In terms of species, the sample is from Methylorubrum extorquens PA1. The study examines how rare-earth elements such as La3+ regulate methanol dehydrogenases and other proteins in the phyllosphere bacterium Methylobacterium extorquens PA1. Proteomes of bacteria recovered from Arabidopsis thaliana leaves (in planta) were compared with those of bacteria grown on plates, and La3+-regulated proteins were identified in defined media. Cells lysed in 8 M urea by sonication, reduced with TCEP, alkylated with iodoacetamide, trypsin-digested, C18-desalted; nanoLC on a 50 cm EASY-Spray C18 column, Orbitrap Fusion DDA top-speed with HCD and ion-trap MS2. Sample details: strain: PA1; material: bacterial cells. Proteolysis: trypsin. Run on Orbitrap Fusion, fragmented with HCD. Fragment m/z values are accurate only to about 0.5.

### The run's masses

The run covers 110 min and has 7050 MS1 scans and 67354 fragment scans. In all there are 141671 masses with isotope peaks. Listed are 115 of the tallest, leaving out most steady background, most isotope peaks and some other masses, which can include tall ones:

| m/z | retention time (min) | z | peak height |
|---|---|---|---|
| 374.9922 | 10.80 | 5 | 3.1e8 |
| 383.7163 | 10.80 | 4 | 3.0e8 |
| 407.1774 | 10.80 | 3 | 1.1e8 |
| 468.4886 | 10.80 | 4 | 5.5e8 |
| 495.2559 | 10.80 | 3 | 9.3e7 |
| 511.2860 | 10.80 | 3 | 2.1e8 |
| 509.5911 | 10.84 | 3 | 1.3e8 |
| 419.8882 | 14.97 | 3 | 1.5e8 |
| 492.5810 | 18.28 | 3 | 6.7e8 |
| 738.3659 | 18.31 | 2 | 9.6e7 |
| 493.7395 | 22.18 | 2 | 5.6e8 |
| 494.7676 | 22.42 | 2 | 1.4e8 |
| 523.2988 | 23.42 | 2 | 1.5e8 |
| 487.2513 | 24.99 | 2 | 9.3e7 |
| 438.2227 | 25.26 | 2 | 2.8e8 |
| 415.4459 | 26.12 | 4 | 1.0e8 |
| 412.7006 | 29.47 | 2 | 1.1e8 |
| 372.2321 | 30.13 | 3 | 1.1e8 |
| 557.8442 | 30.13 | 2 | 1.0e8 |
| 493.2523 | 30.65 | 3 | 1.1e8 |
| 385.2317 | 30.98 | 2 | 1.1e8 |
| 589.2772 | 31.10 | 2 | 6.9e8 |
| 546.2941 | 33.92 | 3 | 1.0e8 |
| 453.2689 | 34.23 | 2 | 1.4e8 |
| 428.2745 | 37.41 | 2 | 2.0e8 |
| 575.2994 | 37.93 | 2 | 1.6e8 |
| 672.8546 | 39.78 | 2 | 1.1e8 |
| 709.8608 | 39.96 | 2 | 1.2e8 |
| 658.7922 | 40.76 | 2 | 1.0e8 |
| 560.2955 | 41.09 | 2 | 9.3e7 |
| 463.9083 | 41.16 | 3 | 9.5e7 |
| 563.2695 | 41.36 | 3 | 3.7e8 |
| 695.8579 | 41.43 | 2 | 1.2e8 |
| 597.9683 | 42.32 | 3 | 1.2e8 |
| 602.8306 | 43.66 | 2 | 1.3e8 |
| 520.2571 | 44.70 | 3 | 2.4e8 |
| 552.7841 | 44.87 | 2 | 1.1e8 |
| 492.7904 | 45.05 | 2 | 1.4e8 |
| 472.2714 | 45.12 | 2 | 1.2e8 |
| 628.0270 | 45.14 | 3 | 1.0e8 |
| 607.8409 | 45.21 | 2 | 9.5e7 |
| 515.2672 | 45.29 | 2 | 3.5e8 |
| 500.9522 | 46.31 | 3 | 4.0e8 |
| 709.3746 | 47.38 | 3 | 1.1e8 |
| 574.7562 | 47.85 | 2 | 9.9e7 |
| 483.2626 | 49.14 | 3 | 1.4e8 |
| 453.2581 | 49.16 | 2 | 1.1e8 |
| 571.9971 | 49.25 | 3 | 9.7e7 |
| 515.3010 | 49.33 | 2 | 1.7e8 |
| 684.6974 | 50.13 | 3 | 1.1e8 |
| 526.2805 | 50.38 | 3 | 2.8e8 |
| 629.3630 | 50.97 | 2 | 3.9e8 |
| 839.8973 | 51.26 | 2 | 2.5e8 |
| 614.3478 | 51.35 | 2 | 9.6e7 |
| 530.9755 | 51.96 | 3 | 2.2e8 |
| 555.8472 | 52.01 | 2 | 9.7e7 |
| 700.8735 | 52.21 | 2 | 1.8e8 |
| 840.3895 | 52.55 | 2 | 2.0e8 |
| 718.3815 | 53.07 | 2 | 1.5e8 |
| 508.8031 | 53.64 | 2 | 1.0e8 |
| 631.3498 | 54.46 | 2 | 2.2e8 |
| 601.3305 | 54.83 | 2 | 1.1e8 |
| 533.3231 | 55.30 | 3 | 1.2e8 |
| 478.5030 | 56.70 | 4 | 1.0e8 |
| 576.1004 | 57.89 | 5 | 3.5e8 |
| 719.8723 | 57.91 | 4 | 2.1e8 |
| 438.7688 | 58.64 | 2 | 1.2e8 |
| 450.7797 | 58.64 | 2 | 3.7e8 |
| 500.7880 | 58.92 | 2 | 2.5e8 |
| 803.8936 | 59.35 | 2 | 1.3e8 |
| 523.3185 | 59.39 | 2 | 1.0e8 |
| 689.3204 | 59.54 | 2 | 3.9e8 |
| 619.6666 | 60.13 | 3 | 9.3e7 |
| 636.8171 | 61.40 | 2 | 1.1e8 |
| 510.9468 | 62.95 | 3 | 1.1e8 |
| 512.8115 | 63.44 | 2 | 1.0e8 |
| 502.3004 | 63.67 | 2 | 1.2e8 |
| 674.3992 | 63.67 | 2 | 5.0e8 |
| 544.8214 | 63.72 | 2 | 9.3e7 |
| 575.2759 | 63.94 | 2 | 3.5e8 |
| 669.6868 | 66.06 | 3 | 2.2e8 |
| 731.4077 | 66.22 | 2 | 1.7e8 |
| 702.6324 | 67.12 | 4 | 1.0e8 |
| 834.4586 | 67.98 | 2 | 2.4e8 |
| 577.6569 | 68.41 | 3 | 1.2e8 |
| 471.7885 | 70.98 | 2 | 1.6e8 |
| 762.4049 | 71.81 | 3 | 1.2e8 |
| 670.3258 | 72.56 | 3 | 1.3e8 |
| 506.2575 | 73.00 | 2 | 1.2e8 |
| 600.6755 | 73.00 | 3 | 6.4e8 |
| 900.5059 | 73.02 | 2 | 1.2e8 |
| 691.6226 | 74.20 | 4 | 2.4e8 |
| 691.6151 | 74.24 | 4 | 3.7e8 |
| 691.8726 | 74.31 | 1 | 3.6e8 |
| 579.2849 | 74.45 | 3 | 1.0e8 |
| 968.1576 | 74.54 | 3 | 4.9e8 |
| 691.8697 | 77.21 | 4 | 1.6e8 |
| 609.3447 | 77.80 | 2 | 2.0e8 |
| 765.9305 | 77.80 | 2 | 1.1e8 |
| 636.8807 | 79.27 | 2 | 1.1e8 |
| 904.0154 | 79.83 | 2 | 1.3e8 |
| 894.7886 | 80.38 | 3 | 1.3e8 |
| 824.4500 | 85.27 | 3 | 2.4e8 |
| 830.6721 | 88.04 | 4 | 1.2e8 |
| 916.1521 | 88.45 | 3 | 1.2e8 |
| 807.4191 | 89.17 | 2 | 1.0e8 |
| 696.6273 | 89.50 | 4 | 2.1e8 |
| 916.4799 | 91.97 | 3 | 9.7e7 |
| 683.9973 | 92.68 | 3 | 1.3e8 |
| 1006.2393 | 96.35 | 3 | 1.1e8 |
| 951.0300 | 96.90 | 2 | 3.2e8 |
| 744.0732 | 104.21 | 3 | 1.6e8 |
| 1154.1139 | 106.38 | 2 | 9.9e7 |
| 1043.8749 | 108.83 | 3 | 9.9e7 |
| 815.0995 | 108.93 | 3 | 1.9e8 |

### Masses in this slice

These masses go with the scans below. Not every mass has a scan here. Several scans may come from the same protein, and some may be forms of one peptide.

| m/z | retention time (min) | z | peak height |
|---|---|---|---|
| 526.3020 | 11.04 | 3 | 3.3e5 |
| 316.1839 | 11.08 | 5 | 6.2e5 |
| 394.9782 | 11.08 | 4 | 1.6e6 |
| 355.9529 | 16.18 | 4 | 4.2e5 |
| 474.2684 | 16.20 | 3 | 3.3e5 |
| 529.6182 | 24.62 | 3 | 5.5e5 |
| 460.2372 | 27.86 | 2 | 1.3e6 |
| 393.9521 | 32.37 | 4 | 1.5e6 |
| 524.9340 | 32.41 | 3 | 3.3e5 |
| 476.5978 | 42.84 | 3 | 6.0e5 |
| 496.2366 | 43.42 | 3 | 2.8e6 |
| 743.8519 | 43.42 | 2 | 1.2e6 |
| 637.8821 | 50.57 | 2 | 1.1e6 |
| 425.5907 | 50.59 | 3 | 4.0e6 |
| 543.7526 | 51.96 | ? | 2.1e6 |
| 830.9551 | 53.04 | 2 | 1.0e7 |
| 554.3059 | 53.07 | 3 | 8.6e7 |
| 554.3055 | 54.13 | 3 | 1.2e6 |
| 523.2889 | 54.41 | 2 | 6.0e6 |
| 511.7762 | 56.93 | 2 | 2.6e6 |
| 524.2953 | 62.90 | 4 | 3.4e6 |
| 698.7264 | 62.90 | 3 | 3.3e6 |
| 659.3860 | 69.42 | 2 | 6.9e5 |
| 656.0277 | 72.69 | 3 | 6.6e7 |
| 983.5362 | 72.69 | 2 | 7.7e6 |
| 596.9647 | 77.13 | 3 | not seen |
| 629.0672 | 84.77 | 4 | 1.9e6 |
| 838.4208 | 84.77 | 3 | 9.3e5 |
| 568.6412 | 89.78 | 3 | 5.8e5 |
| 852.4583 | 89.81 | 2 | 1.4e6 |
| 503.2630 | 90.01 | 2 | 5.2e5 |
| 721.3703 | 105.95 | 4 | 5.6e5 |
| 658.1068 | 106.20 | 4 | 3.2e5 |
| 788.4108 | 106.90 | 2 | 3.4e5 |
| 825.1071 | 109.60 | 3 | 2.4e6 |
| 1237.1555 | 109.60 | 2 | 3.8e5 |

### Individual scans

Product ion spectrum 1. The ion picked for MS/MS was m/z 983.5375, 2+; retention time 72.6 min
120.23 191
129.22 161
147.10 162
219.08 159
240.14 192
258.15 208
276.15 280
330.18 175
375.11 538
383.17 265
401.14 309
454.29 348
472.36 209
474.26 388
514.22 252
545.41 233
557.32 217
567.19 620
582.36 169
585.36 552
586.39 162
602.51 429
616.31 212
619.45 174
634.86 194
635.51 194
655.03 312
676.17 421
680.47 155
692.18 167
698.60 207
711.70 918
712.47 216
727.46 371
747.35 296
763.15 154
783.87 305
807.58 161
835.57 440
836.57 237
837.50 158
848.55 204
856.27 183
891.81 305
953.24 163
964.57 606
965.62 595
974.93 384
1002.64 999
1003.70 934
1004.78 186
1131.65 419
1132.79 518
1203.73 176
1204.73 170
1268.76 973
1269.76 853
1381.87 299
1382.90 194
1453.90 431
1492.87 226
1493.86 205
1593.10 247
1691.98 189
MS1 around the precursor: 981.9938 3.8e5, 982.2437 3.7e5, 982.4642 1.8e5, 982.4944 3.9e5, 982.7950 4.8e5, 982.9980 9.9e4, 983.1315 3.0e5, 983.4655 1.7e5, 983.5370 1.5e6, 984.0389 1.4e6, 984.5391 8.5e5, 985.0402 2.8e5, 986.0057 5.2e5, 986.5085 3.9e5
Match: ALSELAIHEPAAFAAVVEK
P(correct): 99%
From: Large ribosomal subunit protein bL20 (rplT, A9W371, Methylorubrum extorquens)
Fragment ions: imm. F 120.23, y1-18 129.22, y1 147.10, y2-18 258.15, y2 276.15, y3 375.11, b4-18 383.17, b4 401.14, y4 474.26, b5 514.22, y5 545.41, a6 or y11-18^2 557.32, b11^2 or b6-18 567.19, b6 585.36, b6+i 586.39, b12^2 602.51, y6 616.31, y12^2 634.86, b13^2 676.17, b7-18 680.47, b7 698.60, b14^2 711.70, y15^2 783.87, a8 807.58, b8 835.57, b8+i 836.57, y17^2 891.81, b9 964.57, prec-18^2 974.93, y10 1002.64, y11 1131.65, b11 1132.79, b12 1203.73, y12 1268.76, y12+i 1269.76, y13 1381.87, y13+i 1382.90, b15 1492.87, b15+i 1493.86

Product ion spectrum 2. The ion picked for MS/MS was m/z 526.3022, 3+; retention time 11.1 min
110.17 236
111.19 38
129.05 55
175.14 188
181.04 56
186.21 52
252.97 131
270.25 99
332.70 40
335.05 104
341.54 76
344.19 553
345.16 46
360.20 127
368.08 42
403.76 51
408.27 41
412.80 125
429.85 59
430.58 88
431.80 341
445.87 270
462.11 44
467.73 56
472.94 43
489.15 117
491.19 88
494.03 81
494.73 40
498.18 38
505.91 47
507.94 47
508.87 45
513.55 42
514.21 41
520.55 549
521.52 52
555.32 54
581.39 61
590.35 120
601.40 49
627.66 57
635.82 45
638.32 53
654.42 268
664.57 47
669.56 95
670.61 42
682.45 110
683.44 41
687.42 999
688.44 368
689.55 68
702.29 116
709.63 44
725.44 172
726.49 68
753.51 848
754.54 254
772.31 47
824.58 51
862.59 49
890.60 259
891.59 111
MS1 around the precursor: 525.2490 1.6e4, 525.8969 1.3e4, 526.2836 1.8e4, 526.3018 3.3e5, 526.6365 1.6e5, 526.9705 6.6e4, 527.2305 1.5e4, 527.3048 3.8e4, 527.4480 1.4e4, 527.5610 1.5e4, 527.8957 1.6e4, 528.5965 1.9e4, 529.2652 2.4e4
Match: IRPTITAHPTEGKR
P(correct): 99%
From: Phosphoenolpyruvate carboxylase (ppc, A0A1S1P929, Methylorubrum extorquens)
Fragment ions: imm. H 110.17, y1 175.14, b2 270.25, y6^2 344.19, y3 360.20, y7^2 412.80, b8^2 445.87, prec-18^3 520.55, y10^2 555.32, b5 581.39, y5 590.35, y12^2 or a6 654.42, b6 682.45, b6+i 683.44, y6 687.42, y6+i 688.44, b13^2 702.29, b7 753.51, b7+i 754.54, y7 824.58, b8 890.60, b8+i 891.59

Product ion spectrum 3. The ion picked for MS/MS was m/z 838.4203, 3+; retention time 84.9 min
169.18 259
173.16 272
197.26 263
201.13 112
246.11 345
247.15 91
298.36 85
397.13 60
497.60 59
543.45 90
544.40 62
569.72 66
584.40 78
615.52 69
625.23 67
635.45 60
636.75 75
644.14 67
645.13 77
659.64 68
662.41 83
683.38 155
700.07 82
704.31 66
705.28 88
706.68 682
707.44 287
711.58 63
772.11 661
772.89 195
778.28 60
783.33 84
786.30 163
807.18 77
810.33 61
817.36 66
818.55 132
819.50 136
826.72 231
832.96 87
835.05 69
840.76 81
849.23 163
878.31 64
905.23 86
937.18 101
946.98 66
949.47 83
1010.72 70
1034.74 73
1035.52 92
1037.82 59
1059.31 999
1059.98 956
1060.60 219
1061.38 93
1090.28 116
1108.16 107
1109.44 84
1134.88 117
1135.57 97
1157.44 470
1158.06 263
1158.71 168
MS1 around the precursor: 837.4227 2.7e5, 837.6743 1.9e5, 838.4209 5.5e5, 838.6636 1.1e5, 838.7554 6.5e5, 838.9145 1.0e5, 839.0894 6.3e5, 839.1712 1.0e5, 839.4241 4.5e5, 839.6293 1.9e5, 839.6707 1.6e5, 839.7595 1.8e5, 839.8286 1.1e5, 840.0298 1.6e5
Match: SLPVPETFRSELAHMLAESGDAR
P(correct): 99%
From: Phosphoenolpyruvate carboxylase (ppc, A0A1S1P929, Methylorubrum extorquens)
Fragment ions: a2 173.16, b2 201.13, y2 246.11, b4 397.13, y7 705.28, y19^3 706.68, y21^3 772.11, b14^2 783.33, y8 818.55, b16^2 905.23, y17-18^2 937.18, y9 949.47, y19^2 1059.31, b21^2 1134.88, y11 or y21^2 1157.44

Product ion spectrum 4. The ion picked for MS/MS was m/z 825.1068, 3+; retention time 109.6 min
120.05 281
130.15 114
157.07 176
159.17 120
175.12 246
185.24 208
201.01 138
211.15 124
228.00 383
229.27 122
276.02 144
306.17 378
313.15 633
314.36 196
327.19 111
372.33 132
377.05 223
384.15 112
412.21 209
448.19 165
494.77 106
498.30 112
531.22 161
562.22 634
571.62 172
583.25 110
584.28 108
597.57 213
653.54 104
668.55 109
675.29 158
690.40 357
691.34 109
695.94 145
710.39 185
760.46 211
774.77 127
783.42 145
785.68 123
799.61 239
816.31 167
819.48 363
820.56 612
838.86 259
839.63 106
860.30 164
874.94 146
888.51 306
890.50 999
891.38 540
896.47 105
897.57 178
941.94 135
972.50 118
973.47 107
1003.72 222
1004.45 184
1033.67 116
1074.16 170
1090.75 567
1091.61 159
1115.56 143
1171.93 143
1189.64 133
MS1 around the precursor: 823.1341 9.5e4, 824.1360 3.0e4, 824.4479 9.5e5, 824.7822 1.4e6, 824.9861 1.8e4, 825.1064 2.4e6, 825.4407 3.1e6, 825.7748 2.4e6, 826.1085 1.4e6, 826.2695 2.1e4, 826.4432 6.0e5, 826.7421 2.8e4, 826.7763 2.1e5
Match: ALQVQGIWFQLVSIAEQNAAMR
P(correct): 99%
From: Phosphoenolpyruvate carboxylase (ppc, A0A1S1P929, Methylorubrum extorquens)
Fragment ions: imm. F 120.05, imm. W 159.17, y1 175.12, b2 185.24, y2 306.17, b3 313.15, y3 377.05, b4 412.21, y4 448.19, y5 562.22, b6 597.57, y6 690.40, y6+i 691.34, b7 710.39, y7 819.48, y8 890.50, y8+i 891.38, b8 896.47, y9 1003.72, y10 1090.75, y10+i 1091.61, y11 1189.64

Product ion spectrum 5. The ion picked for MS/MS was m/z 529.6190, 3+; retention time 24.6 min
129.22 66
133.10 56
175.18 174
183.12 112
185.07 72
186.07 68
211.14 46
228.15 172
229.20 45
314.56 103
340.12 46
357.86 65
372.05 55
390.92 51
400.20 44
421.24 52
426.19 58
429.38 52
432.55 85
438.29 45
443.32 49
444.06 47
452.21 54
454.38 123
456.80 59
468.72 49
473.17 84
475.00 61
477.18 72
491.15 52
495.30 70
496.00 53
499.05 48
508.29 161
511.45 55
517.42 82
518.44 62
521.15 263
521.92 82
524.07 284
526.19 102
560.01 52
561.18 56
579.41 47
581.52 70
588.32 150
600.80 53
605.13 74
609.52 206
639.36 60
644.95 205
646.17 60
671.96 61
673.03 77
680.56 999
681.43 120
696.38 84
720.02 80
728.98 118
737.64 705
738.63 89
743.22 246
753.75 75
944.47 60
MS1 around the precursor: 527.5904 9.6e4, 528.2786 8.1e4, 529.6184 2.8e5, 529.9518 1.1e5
Match: LNAAVREHGLTYSR
P(correct): 99%
From: Large ribosomal subunit protein bL20 (rplT, A9W371, Methylorubrum extorquens)
Fragment ions: y1 175.18, b2-17 211.14, b2 228.15, b9^2 475.00, y4-18 508.29, y4 526.19, y9^2 560.01, y10^2 609.52, y5 639.36, y11^2 644.95, y12^2 680.56, y6 696.38, y13^2 737.64

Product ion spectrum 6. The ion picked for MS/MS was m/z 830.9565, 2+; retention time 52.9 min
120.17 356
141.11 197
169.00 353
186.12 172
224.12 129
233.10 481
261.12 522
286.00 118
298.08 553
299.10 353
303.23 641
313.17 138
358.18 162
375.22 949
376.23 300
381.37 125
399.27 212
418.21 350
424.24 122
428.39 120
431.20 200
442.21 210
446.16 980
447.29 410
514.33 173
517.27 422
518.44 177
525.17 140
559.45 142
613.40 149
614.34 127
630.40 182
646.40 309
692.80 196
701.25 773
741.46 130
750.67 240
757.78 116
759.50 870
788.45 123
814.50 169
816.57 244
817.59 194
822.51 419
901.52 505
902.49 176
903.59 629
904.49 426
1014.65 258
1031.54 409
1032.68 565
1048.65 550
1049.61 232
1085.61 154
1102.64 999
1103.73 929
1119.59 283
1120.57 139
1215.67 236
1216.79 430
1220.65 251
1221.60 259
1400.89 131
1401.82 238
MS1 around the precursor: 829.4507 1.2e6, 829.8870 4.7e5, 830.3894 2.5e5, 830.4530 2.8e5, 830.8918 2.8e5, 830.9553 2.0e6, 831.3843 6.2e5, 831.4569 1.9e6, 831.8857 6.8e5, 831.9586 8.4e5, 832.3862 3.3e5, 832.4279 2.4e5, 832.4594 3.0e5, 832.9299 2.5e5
Match: FINALAQSGIEVDRK
P(correct): 99%
From: Large ribosomal subunit protein bL20 (rplT, A9W371, Methylorubrum extorquens)
Fragment ions: a2 233.10, b2 261.12, y2 303.23, b3-17 358.18, b3 375.22, b3+i 376.23, y3 418.21, b4-18 428.39, b4 446.16, b4+i 447.29, y4 517.27, y4+i 518.44, b5 559.45, b6-17 613.40, b6 630.40, y5 646.40, y6-18 or b7-17 741.46, y14^2 or b14^2 757.78, y6 759.50, y7 816.57, b9 902.49, y8 903.59, y8+i 904.49, y9 1031.54, y10-17 1085.61, y10 1102.64, y11 1215.67, y13 1400.89

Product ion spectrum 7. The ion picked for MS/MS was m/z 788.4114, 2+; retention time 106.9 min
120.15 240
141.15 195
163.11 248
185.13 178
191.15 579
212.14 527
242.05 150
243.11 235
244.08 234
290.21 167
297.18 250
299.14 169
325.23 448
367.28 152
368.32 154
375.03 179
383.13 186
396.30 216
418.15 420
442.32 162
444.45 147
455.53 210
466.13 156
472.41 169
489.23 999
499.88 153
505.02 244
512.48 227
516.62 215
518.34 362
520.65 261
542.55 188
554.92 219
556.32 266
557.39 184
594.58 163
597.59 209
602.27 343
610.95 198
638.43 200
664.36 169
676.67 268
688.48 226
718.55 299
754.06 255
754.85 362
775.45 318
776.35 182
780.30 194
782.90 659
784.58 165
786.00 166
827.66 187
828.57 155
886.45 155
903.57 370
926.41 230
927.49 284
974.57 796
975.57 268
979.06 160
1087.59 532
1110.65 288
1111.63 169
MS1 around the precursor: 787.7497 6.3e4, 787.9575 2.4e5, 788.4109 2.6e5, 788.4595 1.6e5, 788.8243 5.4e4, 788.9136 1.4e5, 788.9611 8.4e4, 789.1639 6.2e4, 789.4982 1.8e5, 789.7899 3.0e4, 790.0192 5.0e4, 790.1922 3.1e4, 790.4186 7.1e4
Match: (carb)-FINALAQSGIEVDR
P(correct): 90%
From: Large ribosomal subunit protein bL20 (rplT, A9W371, Methylorubrum extorquens)
Fragment ions: imm. F 120.15, a1 163.11, b1 191.15, y2 290.21, b3 418.15, b4 489.23, y4 518.34, b5 602.27, y6 688.48, y7 775.45, y7+i 776.35, y8-17 886.45, y8 903.57, b9-18 927.49, y9 974.57, y9+i 975.57, y10 1087.59

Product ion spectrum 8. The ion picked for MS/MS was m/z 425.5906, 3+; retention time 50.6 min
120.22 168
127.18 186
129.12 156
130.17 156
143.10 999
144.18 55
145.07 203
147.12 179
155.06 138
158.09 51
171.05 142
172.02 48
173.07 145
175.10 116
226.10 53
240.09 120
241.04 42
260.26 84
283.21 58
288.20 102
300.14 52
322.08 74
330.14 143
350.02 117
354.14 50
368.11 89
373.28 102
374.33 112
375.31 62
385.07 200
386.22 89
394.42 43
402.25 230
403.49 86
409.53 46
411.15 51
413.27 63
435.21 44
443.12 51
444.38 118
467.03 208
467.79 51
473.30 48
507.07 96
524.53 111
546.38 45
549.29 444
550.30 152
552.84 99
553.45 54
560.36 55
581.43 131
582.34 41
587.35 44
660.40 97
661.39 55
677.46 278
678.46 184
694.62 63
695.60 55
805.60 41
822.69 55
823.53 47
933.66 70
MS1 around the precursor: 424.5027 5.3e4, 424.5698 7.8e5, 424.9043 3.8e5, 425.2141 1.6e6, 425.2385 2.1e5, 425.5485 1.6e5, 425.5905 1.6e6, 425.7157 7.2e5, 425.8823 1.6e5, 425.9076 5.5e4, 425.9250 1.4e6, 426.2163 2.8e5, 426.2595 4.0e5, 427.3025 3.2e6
Match: GIGPQQIHALLK
P(correct): 99%
From: Phosphoenolpyruvate carboxylase (ppc, A0A1S1P929, Methylorubrum extorquens)
Fragment ions: y1-18 129.12, y1-17 130.17, a2 143.10, y1 147.12, b2 171.05, y2 260.26, y9^3 350.02, y3 373.28, b5-18 435.21, y4 444.38, y9^2 524.53, y10^2 552.84, y5 581.43, y5+i 582.34, y6-17 or b7-17 677.46, y7 822.69

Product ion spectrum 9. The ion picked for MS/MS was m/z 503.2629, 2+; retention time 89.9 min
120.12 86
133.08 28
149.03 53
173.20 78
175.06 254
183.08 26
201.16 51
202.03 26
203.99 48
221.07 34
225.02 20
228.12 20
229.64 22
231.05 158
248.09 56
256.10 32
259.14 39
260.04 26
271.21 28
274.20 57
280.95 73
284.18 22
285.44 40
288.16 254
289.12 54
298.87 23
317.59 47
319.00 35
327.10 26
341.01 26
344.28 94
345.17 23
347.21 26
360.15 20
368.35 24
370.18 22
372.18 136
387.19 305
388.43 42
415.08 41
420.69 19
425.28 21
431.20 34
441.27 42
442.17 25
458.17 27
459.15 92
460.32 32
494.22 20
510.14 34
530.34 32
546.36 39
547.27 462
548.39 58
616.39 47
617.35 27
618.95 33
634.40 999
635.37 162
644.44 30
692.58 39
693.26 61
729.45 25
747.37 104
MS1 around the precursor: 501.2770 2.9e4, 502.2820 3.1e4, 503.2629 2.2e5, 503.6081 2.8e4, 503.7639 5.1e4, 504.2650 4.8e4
Match: (pyro)-QFLSC(cam)VLR
P(correct): 99%
From: Phosphoenolpyruvate carboxylase (ppc, A0A1S1P929, Methylorubrum extorquens)
Fragment ions: imm. F 120.12, y1 175.06, a2 231.05, b2 259.14, y2 288.16, a3 344.28, y3-17 370.18, b3 372.18, y3 387.19, a4 431.20, b4-18 441.27, b4 459.15, b4+i 460.32, y4 547.27, y4+i 548.39, y5 634.40, y5+i 635.37, y6-18 729.45, y6 747.37

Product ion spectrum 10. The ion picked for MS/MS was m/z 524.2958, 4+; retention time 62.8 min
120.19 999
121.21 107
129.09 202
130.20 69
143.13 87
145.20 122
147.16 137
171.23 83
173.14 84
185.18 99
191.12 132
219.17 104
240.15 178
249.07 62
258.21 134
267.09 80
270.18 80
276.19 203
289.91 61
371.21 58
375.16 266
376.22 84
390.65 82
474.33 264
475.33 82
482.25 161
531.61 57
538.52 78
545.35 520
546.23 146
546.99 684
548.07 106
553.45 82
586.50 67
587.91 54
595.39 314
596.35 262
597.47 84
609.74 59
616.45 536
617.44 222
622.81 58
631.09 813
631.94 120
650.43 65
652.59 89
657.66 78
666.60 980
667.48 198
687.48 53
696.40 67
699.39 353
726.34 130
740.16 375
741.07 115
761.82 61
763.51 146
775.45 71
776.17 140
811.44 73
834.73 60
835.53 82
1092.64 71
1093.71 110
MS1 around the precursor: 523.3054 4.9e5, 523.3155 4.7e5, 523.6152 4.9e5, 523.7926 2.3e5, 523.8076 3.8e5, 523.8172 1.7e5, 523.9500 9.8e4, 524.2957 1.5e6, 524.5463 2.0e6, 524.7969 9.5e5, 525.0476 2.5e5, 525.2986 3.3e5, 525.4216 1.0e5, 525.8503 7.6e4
Relative to scan 1, the neutral mass is about 128.09 Da heavier. Shared peaks include scan 1's y1, y2, y3, y4, y5 and y6. Shifted by that mass, divided by the ion's charge: that scan's b9 to 1092.64 (b10 here), b12^2 to 666.60 (b13^2 here), b13^2 to 740.16 (b14^2 here), b14^2 to 775.45 (b15^2 here).
Match: KALSELAIHEPAAFAAVVEK
P(correct): 99%
From: Large ribosomal subunit protein bL20 (rplT, A9W371, Methylorubrum extorquens)
Fragment ions: imm. F 120.19, y1-18 129.09, y1 147.16, y2-18 258.21, y2 276.19, y3 375.16, y3+i 376.22, y4 474.33, y4+i 475.33, b9^2 482.25, y5 545.35, y5+i 546.23, b10^2 546.99, b11-18^2 586.50, b11^2 595.39, y6 616.45, y6+i 617.44, b12^2 631.09, b13^2 666.60, b7-17 696.40, b14^2 740.16, y7 763.51, b15^2 775.45, b16^2 811.44, b10 1092.64

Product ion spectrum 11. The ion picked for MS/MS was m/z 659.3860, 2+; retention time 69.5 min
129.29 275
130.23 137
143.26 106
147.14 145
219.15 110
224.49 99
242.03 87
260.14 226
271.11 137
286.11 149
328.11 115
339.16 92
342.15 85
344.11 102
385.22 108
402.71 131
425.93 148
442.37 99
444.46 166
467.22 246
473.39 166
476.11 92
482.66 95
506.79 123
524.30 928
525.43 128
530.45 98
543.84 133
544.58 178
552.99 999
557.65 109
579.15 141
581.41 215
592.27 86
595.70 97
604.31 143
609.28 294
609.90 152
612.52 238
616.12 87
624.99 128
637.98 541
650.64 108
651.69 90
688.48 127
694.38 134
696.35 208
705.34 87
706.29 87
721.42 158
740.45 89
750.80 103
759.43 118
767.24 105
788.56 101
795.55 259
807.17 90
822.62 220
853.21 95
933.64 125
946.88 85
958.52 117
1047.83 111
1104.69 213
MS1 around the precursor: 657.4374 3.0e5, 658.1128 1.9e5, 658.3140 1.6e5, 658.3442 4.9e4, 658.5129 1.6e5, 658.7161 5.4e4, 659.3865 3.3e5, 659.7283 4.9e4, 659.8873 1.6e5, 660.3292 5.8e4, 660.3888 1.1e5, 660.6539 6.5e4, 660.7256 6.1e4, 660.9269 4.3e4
Against scan 8, this peptide measures about 43.01 Da heavier. Shared peaks include scan 8's y1, y2, y4, y5, y7, y9^2 and y10^2.
Match: (carb)-GIGPQQIHALLK
P(correct): 85%
From: Phosphoenolpyruvate carboxylase (ppc, A0A1S1P929, Methylorubrum extorquens)
Fragment ions: y1 147.14, y2 260.14, b3 271.11, y4 444.46, y8^2 476.11, y9^2 524.30, y10^2 552.99, y5 581.41, prec-18^2 650.64, y6 694.38, y7 822.62, y9 1047.83, y10 1104.69

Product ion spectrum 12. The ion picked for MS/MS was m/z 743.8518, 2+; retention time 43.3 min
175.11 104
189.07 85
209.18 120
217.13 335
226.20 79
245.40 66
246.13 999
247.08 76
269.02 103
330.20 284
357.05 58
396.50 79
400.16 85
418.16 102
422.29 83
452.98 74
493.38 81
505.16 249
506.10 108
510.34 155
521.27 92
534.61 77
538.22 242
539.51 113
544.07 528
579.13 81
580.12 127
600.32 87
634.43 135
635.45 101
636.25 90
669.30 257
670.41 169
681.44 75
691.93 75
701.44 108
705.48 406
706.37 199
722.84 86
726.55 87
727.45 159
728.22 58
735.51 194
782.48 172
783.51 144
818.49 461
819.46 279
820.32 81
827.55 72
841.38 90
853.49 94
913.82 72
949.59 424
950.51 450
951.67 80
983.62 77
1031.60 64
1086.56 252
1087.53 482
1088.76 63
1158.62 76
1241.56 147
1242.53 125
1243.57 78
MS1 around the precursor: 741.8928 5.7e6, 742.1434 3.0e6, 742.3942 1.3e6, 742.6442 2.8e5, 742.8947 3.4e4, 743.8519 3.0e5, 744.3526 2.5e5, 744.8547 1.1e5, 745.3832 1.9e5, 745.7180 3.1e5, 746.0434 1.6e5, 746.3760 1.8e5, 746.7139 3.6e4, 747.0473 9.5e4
Compared with scan 3, the neutral mass is about 1026.55 Da lighter. Recurring here: that scan's y2, y7, y8 and y9.
Match: SELAHMLAESGDAR
P(correct): 99%
From: Phosphoenolpyruvate carboxylase (ppc, A0A1S1P929, Methylorubrum extorquens)
Fragment ions: y1 175.11, a2 189.07, b2 217.13, y2 246.13, b3 330.20, y4-18 400.16, y4 418.16, y5 505.16, y5+i 506.10, a5 510.34, b5 538.22, y10^2 544.07, y6 634.43, b6 669.30, y7 705.48, y7+i 706.37, b7 782.48, y8 818.49, y8+i 819.46, b8 853.49, y9 949.59, y10 1086.56, b12 1241.56, b12+i 1242.53

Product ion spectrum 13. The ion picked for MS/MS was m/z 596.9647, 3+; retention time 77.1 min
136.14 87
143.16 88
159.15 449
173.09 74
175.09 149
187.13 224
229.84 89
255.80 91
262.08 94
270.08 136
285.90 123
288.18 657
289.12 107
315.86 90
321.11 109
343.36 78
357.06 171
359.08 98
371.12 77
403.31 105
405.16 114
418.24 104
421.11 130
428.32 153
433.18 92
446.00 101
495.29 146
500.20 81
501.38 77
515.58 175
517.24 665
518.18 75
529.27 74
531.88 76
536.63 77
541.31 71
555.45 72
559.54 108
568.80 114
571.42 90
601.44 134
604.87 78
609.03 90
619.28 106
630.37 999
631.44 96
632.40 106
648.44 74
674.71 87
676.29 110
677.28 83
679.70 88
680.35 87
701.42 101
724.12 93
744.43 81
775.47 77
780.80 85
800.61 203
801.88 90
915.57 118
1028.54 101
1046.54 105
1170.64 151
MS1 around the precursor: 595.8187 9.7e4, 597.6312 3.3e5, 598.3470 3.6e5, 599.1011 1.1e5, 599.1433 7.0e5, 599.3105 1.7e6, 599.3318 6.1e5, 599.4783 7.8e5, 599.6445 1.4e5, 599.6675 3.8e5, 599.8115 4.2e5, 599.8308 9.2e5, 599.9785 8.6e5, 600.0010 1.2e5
Match: SVGPDYPSADGLINDLR
P(correct): 99%
From: Phosphoenolpyruvate carboxylase (ppc, A0A1S1P929, Methylorubrum extorquens)
Fragment ions: imm. Y 136.14, a2 159.15, y1 175.09, b2 187.13, y2 288.18, y5^2 315.86, y3 403.31, b10^2 495.29, y4 517.24, y4+i 518.18, b12-18^2 571.42, b6 619.28, y5 630.37, y5+i 631.44, y7 800.61, y15^2 801.88, y8 915.57, b11 1046.54, y11 1170.64

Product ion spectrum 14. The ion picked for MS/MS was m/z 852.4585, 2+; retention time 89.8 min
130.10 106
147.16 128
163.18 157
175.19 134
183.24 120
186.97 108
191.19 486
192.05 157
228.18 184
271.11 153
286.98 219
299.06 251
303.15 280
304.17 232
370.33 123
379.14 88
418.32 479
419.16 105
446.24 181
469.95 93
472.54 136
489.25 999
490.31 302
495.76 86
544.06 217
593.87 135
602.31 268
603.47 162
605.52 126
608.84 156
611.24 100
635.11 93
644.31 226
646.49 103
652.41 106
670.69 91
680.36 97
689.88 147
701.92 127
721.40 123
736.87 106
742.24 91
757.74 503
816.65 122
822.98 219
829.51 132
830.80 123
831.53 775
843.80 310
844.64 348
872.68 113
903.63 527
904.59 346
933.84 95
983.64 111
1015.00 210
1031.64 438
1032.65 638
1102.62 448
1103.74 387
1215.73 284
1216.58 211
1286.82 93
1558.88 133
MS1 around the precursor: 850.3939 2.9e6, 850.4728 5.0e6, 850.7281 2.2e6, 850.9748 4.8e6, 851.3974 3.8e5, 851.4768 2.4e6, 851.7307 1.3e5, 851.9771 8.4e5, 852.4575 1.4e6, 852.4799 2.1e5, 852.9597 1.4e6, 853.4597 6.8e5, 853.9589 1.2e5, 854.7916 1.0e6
Against scan 6, the neutral mass is about 43.00 Da heavier. The peaks in common include that scan's y2, y5, y7, y8, y9, y10 and y11. Shifted by that mass: that scan's b4 to 489.25, b5 to 602.31.
Match: (carb)-FINALAQSGIEVDRK
P(correct): 90%
From: Large ribosomal subunit protein bL20 (rplT, A9W371, Methylorubrum extorquens)
Fragment ions: y1-17 130.10, y1 147.16, a1 163.18, b1 191.19, y2 303.15, y3 or b3 418.32, b4 489.25, b4+i 490.31, b5 602.31, y5 646.49, y14^2 757.74, y7 816.65, prec-18^2 843.80, y8 903.63, y8+i 904.59, y9 1031.64, y10 1102.62, y10+i 1103.74, y11 1215.73, y11+i 1216.58, y12 or b12 1286.82

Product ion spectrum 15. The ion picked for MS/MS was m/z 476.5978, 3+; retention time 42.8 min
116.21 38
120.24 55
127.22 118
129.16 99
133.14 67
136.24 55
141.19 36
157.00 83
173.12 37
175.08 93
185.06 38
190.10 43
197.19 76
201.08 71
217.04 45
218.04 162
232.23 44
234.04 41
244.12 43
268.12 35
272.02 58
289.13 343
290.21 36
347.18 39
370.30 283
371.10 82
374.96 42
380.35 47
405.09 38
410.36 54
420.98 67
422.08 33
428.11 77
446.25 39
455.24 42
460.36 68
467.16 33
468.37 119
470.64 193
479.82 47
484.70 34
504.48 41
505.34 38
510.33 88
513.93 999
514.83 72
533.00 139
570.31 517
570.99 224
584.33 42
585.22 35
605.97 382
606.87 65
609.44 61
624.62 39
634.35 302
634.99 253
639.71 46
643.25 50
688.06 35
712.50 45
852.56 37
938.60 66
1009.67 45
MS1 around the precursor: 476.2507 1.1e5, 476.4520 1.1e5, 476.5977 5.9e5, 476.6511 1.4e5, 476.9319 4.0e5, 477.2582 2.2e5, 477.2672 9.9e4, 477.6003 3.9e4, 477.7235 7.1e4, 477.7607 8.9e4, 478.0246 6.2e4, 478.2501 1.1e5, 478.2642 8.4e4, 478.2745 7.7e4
Match: C(cam)GALATDIVRPVR
P(correct): 99%
From: Phosphoenolpyruvate carboxylase (ppc, A0A1S1P929, Methylorubrum extorquens)
Fragment ions: y1-18 157.00, y1 175.08, a2 190.10, b2 218.04, b3 289.13, y6^2 370.30, b5-18 455.24, prec-18^3 470.64, y4-17 510.33, y9^2 513.93, y10^2 570.31, y11^2 605.97, y12^2 634.35

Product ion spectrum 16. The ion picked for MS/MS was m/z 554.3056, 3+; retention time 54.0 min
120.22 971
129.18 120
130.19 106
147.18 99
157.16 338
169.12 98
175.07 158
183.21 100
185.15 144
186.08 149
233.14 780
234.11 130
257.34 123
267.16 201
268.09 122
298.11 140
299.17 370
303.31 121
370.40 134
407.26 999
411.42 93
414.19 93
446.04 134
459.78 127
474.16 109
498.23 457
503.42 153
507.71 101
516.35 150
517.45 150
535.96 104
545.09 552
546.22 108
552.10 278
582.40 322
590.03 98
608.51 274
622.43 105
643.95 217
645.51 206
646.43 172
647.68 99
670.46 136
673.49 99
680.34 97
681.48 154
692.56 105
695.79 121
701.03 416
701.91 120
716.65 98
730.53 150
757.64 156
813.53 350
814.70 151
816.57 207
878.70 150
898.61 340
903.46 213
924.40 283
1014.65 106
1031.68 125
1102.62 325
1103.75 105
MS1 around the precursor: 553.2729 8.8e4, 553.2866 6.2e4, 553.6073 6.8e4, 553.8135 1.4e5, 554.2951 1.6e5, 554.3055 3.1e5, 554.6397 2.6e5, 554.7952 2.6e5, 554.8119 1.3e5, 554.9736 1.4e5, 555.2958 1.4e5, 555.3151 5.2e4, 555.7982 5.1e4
The same neutral mass as scan 6, at another charge. Shared peaks include that scan's y2, y7, y8, y9 and y10.
Match: FINALAQSGIEVDRK
P(correct): 99%
From: Large ribosomal subunit protein bL20 (rplT, A9W371, Methylorubrum extorquens)
Fragment ions: imm. F 120.22, y1-18 129.18, y1 147.18, a2 233.14, y2 303.31, y9^2 516.35, y10^2 552.10, y11^2 608.51, b12^2 622.43, y12^2 643.95, y13^2 701.03, y14^2 757.64, y7 816.57, y8 903.46, y9 1031.68, y10 1102.62, y10+i 1103.75

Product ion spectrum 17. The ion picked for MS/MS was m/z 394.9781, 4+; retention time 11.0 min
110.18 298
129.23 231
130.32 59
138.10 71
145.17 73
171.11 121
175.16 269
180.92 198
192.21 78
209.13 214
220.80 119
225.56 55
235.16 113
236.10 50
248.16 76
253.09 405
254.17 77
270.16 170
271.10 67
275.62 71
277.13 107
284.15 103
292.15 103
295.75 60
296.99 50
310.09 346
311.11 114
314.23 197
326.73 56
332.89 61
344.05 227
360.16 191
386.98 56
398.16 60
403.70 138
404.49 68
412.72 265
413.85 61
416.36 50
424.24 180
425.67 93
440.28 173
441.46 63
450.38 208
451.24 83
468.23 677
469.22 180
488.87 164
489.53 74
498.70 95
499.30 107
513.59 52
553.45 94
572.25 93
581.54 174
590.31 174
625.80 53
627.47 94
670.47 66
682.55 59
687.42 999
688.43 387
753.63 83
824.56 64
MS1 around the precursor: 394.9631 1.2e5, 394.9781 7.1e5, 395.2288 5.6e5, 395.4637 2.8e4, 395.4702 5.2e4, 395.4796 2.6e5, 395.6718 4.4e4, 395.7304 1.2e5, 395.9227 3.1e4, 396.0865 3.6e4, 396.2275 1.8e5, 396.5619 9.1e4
Same neutral mass as scan 2, in a different charge state and at about the same time. The peaks in common include that scan's b6, b7, y1, y3, y5, y6, y7 and y7^2.
Match: IRPTITAHPTEGKR
P(correct): 99%
From: Phosphoenolpyruvate carboxylase (ppc, A0A1S1P929, Methylorubrum extorquens)
Fragment ions: imm. H 110.18, y1 175.16, b2-17 253.09, b2 270.16, y5^2 295.75, y3 360.16, y7^2 412.72, b12^3 425.67, b4 468.23, b4+i 469.22, y13^3 488.87, y9^2 498.70, y5-18 572.25, b5 581.54, y5 590.31, b6 682.55, y6 687.42, y6+i 688.43, b7 753.63, y7 824.56

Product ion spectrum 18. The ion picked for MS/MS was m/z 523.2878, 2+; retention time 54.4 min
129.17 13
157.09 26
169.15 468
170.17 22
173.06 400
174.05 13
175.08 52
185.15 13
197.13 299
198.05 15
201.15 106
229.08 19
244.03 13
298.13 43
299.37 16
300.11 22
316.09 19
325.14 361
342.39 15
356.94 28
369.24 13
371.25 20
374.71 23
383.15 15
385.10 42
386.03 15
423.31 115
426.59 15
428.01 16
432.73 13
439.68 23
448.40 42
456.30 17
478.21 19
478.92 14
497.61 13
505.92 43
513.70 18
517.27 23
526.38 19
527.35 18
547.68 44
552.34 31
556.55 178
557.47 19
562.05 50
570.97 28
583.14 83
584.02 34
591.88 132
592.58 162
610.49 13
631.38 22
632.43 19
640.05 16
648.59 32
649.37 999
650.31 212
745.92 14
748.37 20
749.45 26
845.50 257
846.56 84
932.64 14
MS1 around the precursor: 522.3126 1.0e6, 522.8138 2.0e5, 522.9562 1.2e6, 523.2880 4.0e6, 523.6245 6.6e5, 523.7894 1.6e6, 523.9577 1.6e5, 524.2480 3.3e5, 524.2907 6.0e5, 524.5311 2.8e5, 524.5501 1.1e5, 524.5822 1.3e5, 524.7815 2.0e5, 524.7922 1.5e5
Match: SLPVPETFR
P(correct): 99%
From: Phosphoenolpyruvate carboxylase (ppc, A0A1S1P929, Methylorubrum extorquens)
Fragment ions: y1-18 157.09, a2 173.06, y1 175.08, b2 201.15, b3 298.13, y5^2 325.14, y6^2 374.71, y3 423.31, y4 552.34, y5-18 631.38, y5 649.37, y5+i 650.31, y7 845.50, y7+i 846.56

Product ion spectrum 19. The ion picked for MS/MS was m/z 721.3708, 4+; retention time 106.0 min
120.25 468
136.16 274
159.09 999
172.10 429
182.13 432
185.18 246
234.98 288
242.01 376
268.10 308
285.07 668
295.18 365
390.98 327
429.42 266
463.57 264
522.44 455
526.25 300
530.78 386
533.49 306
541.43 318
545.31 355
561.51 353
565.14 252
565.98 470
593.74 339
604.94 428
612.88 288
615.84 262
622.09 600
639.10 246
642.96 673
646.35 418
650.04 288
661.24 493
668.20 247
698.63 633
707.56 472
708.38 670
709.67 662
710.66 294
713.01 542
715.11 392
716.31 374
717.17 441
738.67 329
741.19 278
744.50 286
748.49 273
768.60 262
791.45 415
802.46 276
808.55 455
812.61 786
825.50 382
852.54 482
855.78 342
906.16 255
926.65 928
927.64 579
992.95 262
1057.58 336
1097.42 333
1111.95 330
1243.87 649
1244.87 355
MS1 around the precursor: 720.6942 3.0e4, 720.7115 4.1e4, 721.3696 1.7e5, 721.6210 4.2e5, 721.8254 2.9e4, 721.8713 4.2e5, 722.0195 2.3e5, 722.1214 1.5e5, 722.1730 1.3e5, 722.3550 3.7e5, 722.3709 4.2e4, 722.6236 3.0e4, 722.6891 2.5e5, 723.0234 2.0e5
Match: NGLMNELRDQIELIWMTGELHLEK
P(correct): 99%
From: Phosphoenolpyruvate carboxylase (ppc, A0A1S1P929, Methylorubrum extorquens)
Fragment ions: imm. W 159.09, b2 172.10, b3 285.07, b9^2 522.44, y4 526.25, b11^2 642.96, b12^2 707.56, prec-18^4 717.17, a7 744.50, y6 768.60, y7 825.50, y8 926.65, y8+i 927.64, y9 1057.58, y10 1243.87, y10+i 1244.87

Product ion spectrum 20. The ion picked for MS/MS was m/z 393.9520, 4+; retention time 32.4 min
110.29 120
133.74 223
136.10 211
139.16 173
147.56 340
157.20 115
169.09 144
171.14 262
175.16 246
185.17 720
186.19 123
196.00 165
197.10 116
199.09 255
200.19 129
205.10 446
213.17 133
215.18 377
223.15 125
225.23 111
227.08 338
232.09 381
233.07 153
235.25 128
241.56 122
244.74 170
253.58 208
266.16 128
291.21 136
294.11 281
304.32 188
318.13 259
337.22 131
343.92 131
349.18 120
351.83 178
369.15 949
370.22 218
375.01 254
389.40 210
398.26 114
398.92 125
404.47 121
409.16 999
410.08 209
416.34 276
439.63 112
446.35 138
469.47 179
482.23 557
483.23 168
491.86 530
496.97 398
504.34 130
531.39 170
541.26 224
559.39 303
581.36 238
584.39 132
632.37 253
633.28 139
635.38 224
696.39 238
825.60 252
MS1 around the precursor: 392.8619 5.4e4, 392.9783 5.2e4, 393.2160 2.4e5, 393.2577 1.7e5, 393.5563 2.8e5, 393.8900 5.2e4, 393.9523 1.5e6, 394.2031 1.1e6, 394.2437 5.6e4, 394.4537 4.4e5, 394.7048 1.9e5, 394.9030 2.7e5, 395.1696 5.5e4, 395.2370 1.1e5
Match: RHDPELEDVLHGR
P(correct): 99%
From: Phosphoenolpyruvate carboxylase (ppc, A0A1S1P929, Methylorubrum extorquens)
Fragment ions: b2^2 147.56, y1 175.16, y3^2 185.17, b3^2 205.10, y2 232.09, b4^2 253.58, a2 266.16, y5^2 291.21, b2 294.11, b5^2 318.13, y6^2 349.18, y3 369.15, y3+i 370.22, b3 409.16, b3+i 410.08, y4 482.23, y4+i 483.23, b8^2 496.97, y5 581.36, b5 635.38, y6 696.39

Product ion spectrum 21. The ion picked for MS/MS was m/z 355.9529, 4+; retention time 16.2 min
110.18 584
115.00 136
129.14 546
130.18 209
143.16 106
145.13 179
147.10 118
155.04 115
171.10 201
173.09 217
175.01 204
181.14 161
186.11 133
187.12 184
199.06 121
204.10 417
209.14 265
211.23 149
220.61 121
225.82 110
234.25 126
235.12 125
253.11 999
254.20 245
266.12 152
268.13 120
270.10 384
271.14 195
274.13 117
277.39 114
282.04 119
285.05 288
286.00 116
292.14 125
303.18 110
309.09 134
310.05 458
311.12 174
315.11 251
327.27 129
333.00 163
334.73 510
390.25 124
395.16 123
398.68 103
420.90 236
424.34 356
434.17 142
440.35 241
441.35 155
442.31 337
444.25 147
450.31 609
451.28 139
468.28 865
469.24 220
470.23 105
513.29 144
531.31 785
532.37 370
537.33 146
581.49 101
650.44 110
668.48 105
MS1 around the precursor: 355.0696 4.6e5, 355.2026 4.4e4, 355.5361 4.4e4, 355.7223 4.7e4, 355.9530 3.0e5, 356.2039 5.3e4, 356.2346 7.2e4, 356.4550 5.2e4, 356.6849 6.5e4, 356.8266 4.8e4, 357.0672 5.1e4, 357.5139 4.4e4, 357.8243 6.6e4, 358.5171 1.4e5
Relative to scan 17, the neutral mass is about 156.10 Da lighter. The peaks in common include scan 17's b2, b4 and b5. Shifted by that mass, divided by the ion's charge: that scan's y3 to 204.10 (y2 here), y5 to 434.17 (y4 here), y6 to 531.31 (y5 here), y7^2 to 334.73 (y6^2 here), y9^2 to 420.90 (y8^2 here).
Match: IRPTITAHPTEGK
P(correct): 99%
From: Phosphoenolpyruvate carboxylase (ppc, A0A1S1P929, Methylorubrum extorquens)
Fragment ions: imm. H 110.18, y1-18 129.14, y1 147.10, y2-18 186.11, y2 204.10, b2 270.10, y6^2 334.73, y8^2 420.90, y4 434.17, b4-18 450.31, b4-18+i 451.28, b4 468.28, b4+i 469.24, y5 531.31, y5+i 532.37, b5 581.49

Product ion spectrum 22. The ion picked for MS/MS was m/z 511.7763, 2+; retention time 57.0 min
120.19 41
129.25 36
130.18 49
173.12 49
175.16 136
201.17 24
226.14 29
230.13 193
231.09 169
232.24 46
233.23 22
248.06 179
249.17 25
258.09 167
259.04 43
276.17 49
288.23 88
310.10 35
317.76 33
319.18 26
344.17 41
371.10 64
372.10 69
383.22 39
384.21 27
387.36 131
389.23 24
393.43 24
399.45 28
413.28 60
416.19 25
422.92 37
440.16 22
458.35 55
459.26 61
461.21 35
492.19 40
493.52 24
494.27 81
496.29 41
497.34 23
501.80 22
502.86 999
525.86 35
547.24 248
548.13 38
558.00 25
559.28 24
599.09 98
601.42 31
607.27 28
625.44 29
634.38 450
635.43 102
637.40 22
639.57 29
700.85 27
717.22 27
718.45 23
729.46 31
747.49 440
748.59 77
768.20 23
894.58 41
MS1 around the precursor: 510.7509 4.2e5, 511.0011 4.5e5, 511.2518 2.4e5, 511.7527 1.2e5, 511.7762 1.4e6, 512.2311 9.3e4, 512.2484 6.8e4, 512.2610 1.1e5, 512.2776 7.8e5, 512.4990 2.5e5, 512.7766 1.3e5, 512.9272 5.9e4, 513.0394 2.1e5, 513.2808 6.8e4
Against scan 9, the neutral mass is about 17.03 Da heavier. Shared peaks include scan 9's y1, y2, y3, y4, y5 and y6. Moved by the same mass: scan 9's b2 to 276.17, b3 to 389.23.
Match: QFLSC(cam)VLR
P(correct): 99%
From: Phosphoenolpyruvate carboxylase (ppc, A0A1S1P929, Methylorubrum extorquens)
Fragment ions: imm. F 120.19, y1 175.16, a2 248.06, b2-18 258.09, b2 276.17, y2 288.23, y3 387.36, b3 389.23, b4-18 458.35, b4-17 459.26, prec-18^2 502.86, y4 547.24, y4+i 548.13, y5 634.38, y5+i 635.43, y6-18 729.46, y6 747.49, y6+i 748.59, y7 894.58

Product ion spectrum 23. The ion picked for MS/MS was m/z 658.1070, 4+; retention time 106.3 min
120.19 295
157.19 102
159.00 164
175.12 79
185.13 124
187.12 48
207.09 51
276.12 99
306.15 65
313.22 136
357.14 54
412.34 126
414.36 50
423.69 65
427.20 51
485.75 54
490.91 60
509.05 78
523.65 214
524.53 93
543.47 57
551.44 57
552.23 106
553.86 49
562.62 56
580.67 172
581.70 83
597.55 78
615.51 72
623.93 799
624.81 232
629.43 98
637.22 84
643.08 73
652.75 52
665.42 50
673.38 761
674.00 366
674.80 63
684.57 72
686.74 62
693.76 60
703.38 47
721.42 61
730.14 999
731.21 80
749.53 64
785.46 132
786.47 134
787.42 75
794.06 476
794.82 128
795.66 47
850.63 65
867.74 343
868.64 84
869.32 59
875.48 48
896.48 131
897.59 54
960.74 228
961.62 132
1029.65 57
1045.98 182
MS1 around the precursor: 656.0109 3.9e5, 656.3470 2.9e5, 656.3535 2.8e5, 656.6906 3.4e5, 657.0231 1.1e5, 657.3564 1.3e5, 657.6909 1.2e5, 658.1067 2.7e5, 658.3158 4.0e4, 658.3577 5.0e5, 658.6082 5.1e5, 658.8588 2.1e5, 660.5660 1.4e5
Against scan 4, this peptide measures about 156.10 Da heavier. The peaks in common include that scan's b2, b3, b4, b6, b8 and y1.
Match: ALQVQGIWFQLVSIAEQNAAMRR
P(correct): 99%
From: Phosphoenolpyruvate carboxylase (ppc, A0A1S1P929, Methylorubrum extorquens)
Fragment ions: imm. F 120.19, imm. W 159.00, y1 175.12, b2 185.13, b3 313.22, b4 412.34, y7^2 423.69, b6 597.55, y11^2 623.93, b11^2 643.08, y12^2 673.38, y13^2 730.14, y14^2 794.06, y15^2 867.74, b8 896.48, b8+i 897.59, y16^2 960.74, y18^2 1045.98

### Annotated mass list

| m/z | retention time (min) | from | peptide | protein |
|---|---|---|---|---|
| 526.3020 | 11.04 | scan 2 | IRPTITAHPTEGKR | ppc |
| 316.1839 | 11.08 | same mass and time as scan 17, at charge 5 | IRPTITAHPTEGKR | ppc |
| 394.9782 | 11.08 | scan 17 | IRPTITAHPTEGKR | ppc |
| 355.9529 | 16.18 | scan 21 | IRPTITAHPTEGK | ppc |
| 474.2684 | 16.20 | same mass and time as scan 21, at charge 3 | IRPTITAHPTEGK | ppc |
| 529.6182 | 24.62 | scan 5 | LNAAVREHGLTYSR | rplT |
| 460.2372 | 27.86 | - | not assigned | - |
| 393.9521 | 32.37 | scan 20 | RHDPELEDVLHGR | ppc |
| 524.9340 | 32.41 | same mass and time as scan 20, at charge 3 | RHDPELEDVLHGR | ppc |
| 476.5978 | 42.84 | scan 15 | C(cam)GALATDIVRPVR | ppc |
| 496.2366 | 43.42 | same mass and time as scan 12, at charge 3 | SELAHMLAESGDAR | ppc |
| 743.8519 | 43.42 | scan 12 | SELAHMLAESGDAR | ppc |
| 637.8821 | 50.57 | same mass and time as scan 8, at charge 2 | GIGPQQIHALLK | ppc |
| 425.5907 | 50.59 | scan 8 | GIGPQQIHALLK | ppc |
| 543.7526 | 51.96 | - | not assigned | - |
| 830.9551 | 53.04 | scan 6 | FINALAQSGIEVDRK | rplT |
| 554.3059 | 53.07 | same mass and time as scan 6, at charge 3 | FINALAQSGIEVDRK | rplT |
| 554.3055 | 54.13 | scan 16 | FINALAQSGIEVDRK | rplT |
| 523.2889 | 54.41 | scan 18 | SLPVPETFR | ppc |
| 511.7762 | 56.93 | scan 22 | QFLSC(cam)VLR | ppc |
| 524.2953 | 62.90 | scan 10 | KALSELAIHEPAAFAAVVEK | rplT |
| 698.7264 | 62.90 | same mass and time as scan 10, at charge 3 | KALSELAIHEPAAFAAVVEK | rplT |
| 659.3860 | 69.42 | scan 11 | (carb)-GIGPQQIHALLK | ppc |
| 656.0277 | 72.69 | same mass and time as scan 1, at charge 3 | ALSELAIHEPAAFAAVVEK | rplT |
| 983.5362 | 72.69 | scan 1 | ALSELAIHEPAAFAAVVEK | rplT |
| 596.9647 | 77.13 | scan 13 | SVGPDYPSADGLINDLR | ppc |
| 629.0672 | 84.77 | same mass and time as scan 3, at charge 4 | SLPVPETFRSELAHMLAESGDAR | ppc |
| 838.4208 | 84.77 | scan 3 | SLPVPETFRSELAHMLAESGDAR | ppc |
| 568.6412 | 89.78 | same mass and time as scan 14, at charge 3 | (carb)-FINALAQSGIEVDRK | rplT |
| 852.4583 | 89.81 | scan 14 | (carb)-FINALAQSGIEVDRK | rplT |
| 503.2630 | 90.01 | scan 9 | (pyro)-QFLSC(cam)VLR | ppc |
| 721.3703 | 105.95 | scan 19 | NGLMNELRDQIELIWMTGELHLEK | ppc |
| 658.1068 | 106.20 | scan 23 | ALQVQGIWFQLVSIAEQNAAMRR | ppc |
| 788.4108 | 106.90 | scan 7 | (carb)-FINALAQSGIEVDR | rplT |
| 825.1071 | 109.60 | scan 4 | ALQVQGIWFQLVSIAEQNAAMR | ppc |
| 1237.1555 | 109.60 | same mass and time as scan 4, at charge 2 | ALQVQGIWFQLVSIAEQNAAMR | ppc |

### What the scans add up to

- Scans 1, 5, 6, 7, 10, 14 and 16: 5 peptides of Large ribosomal subunit protein bL20 (rplT, A9W371, Methylorubrum extorquens). These scans cover residues 65-112 of its 121 residues.
- Scans 2, 3, 4, 8, 9, 11, 12, 13, 15, 17, 18, 19, 20, 21, 22 and 23: 13 peptides of Phosphoenolpyruvate carboxylase (ppc, A0A1S1P929, Methylorubrum extorquens). These scans cover residues 44-56, 70-92, 120-131, 135-148, 176-199, 300-322, 335-342, 356-372 and 383-395 of its 922 residues.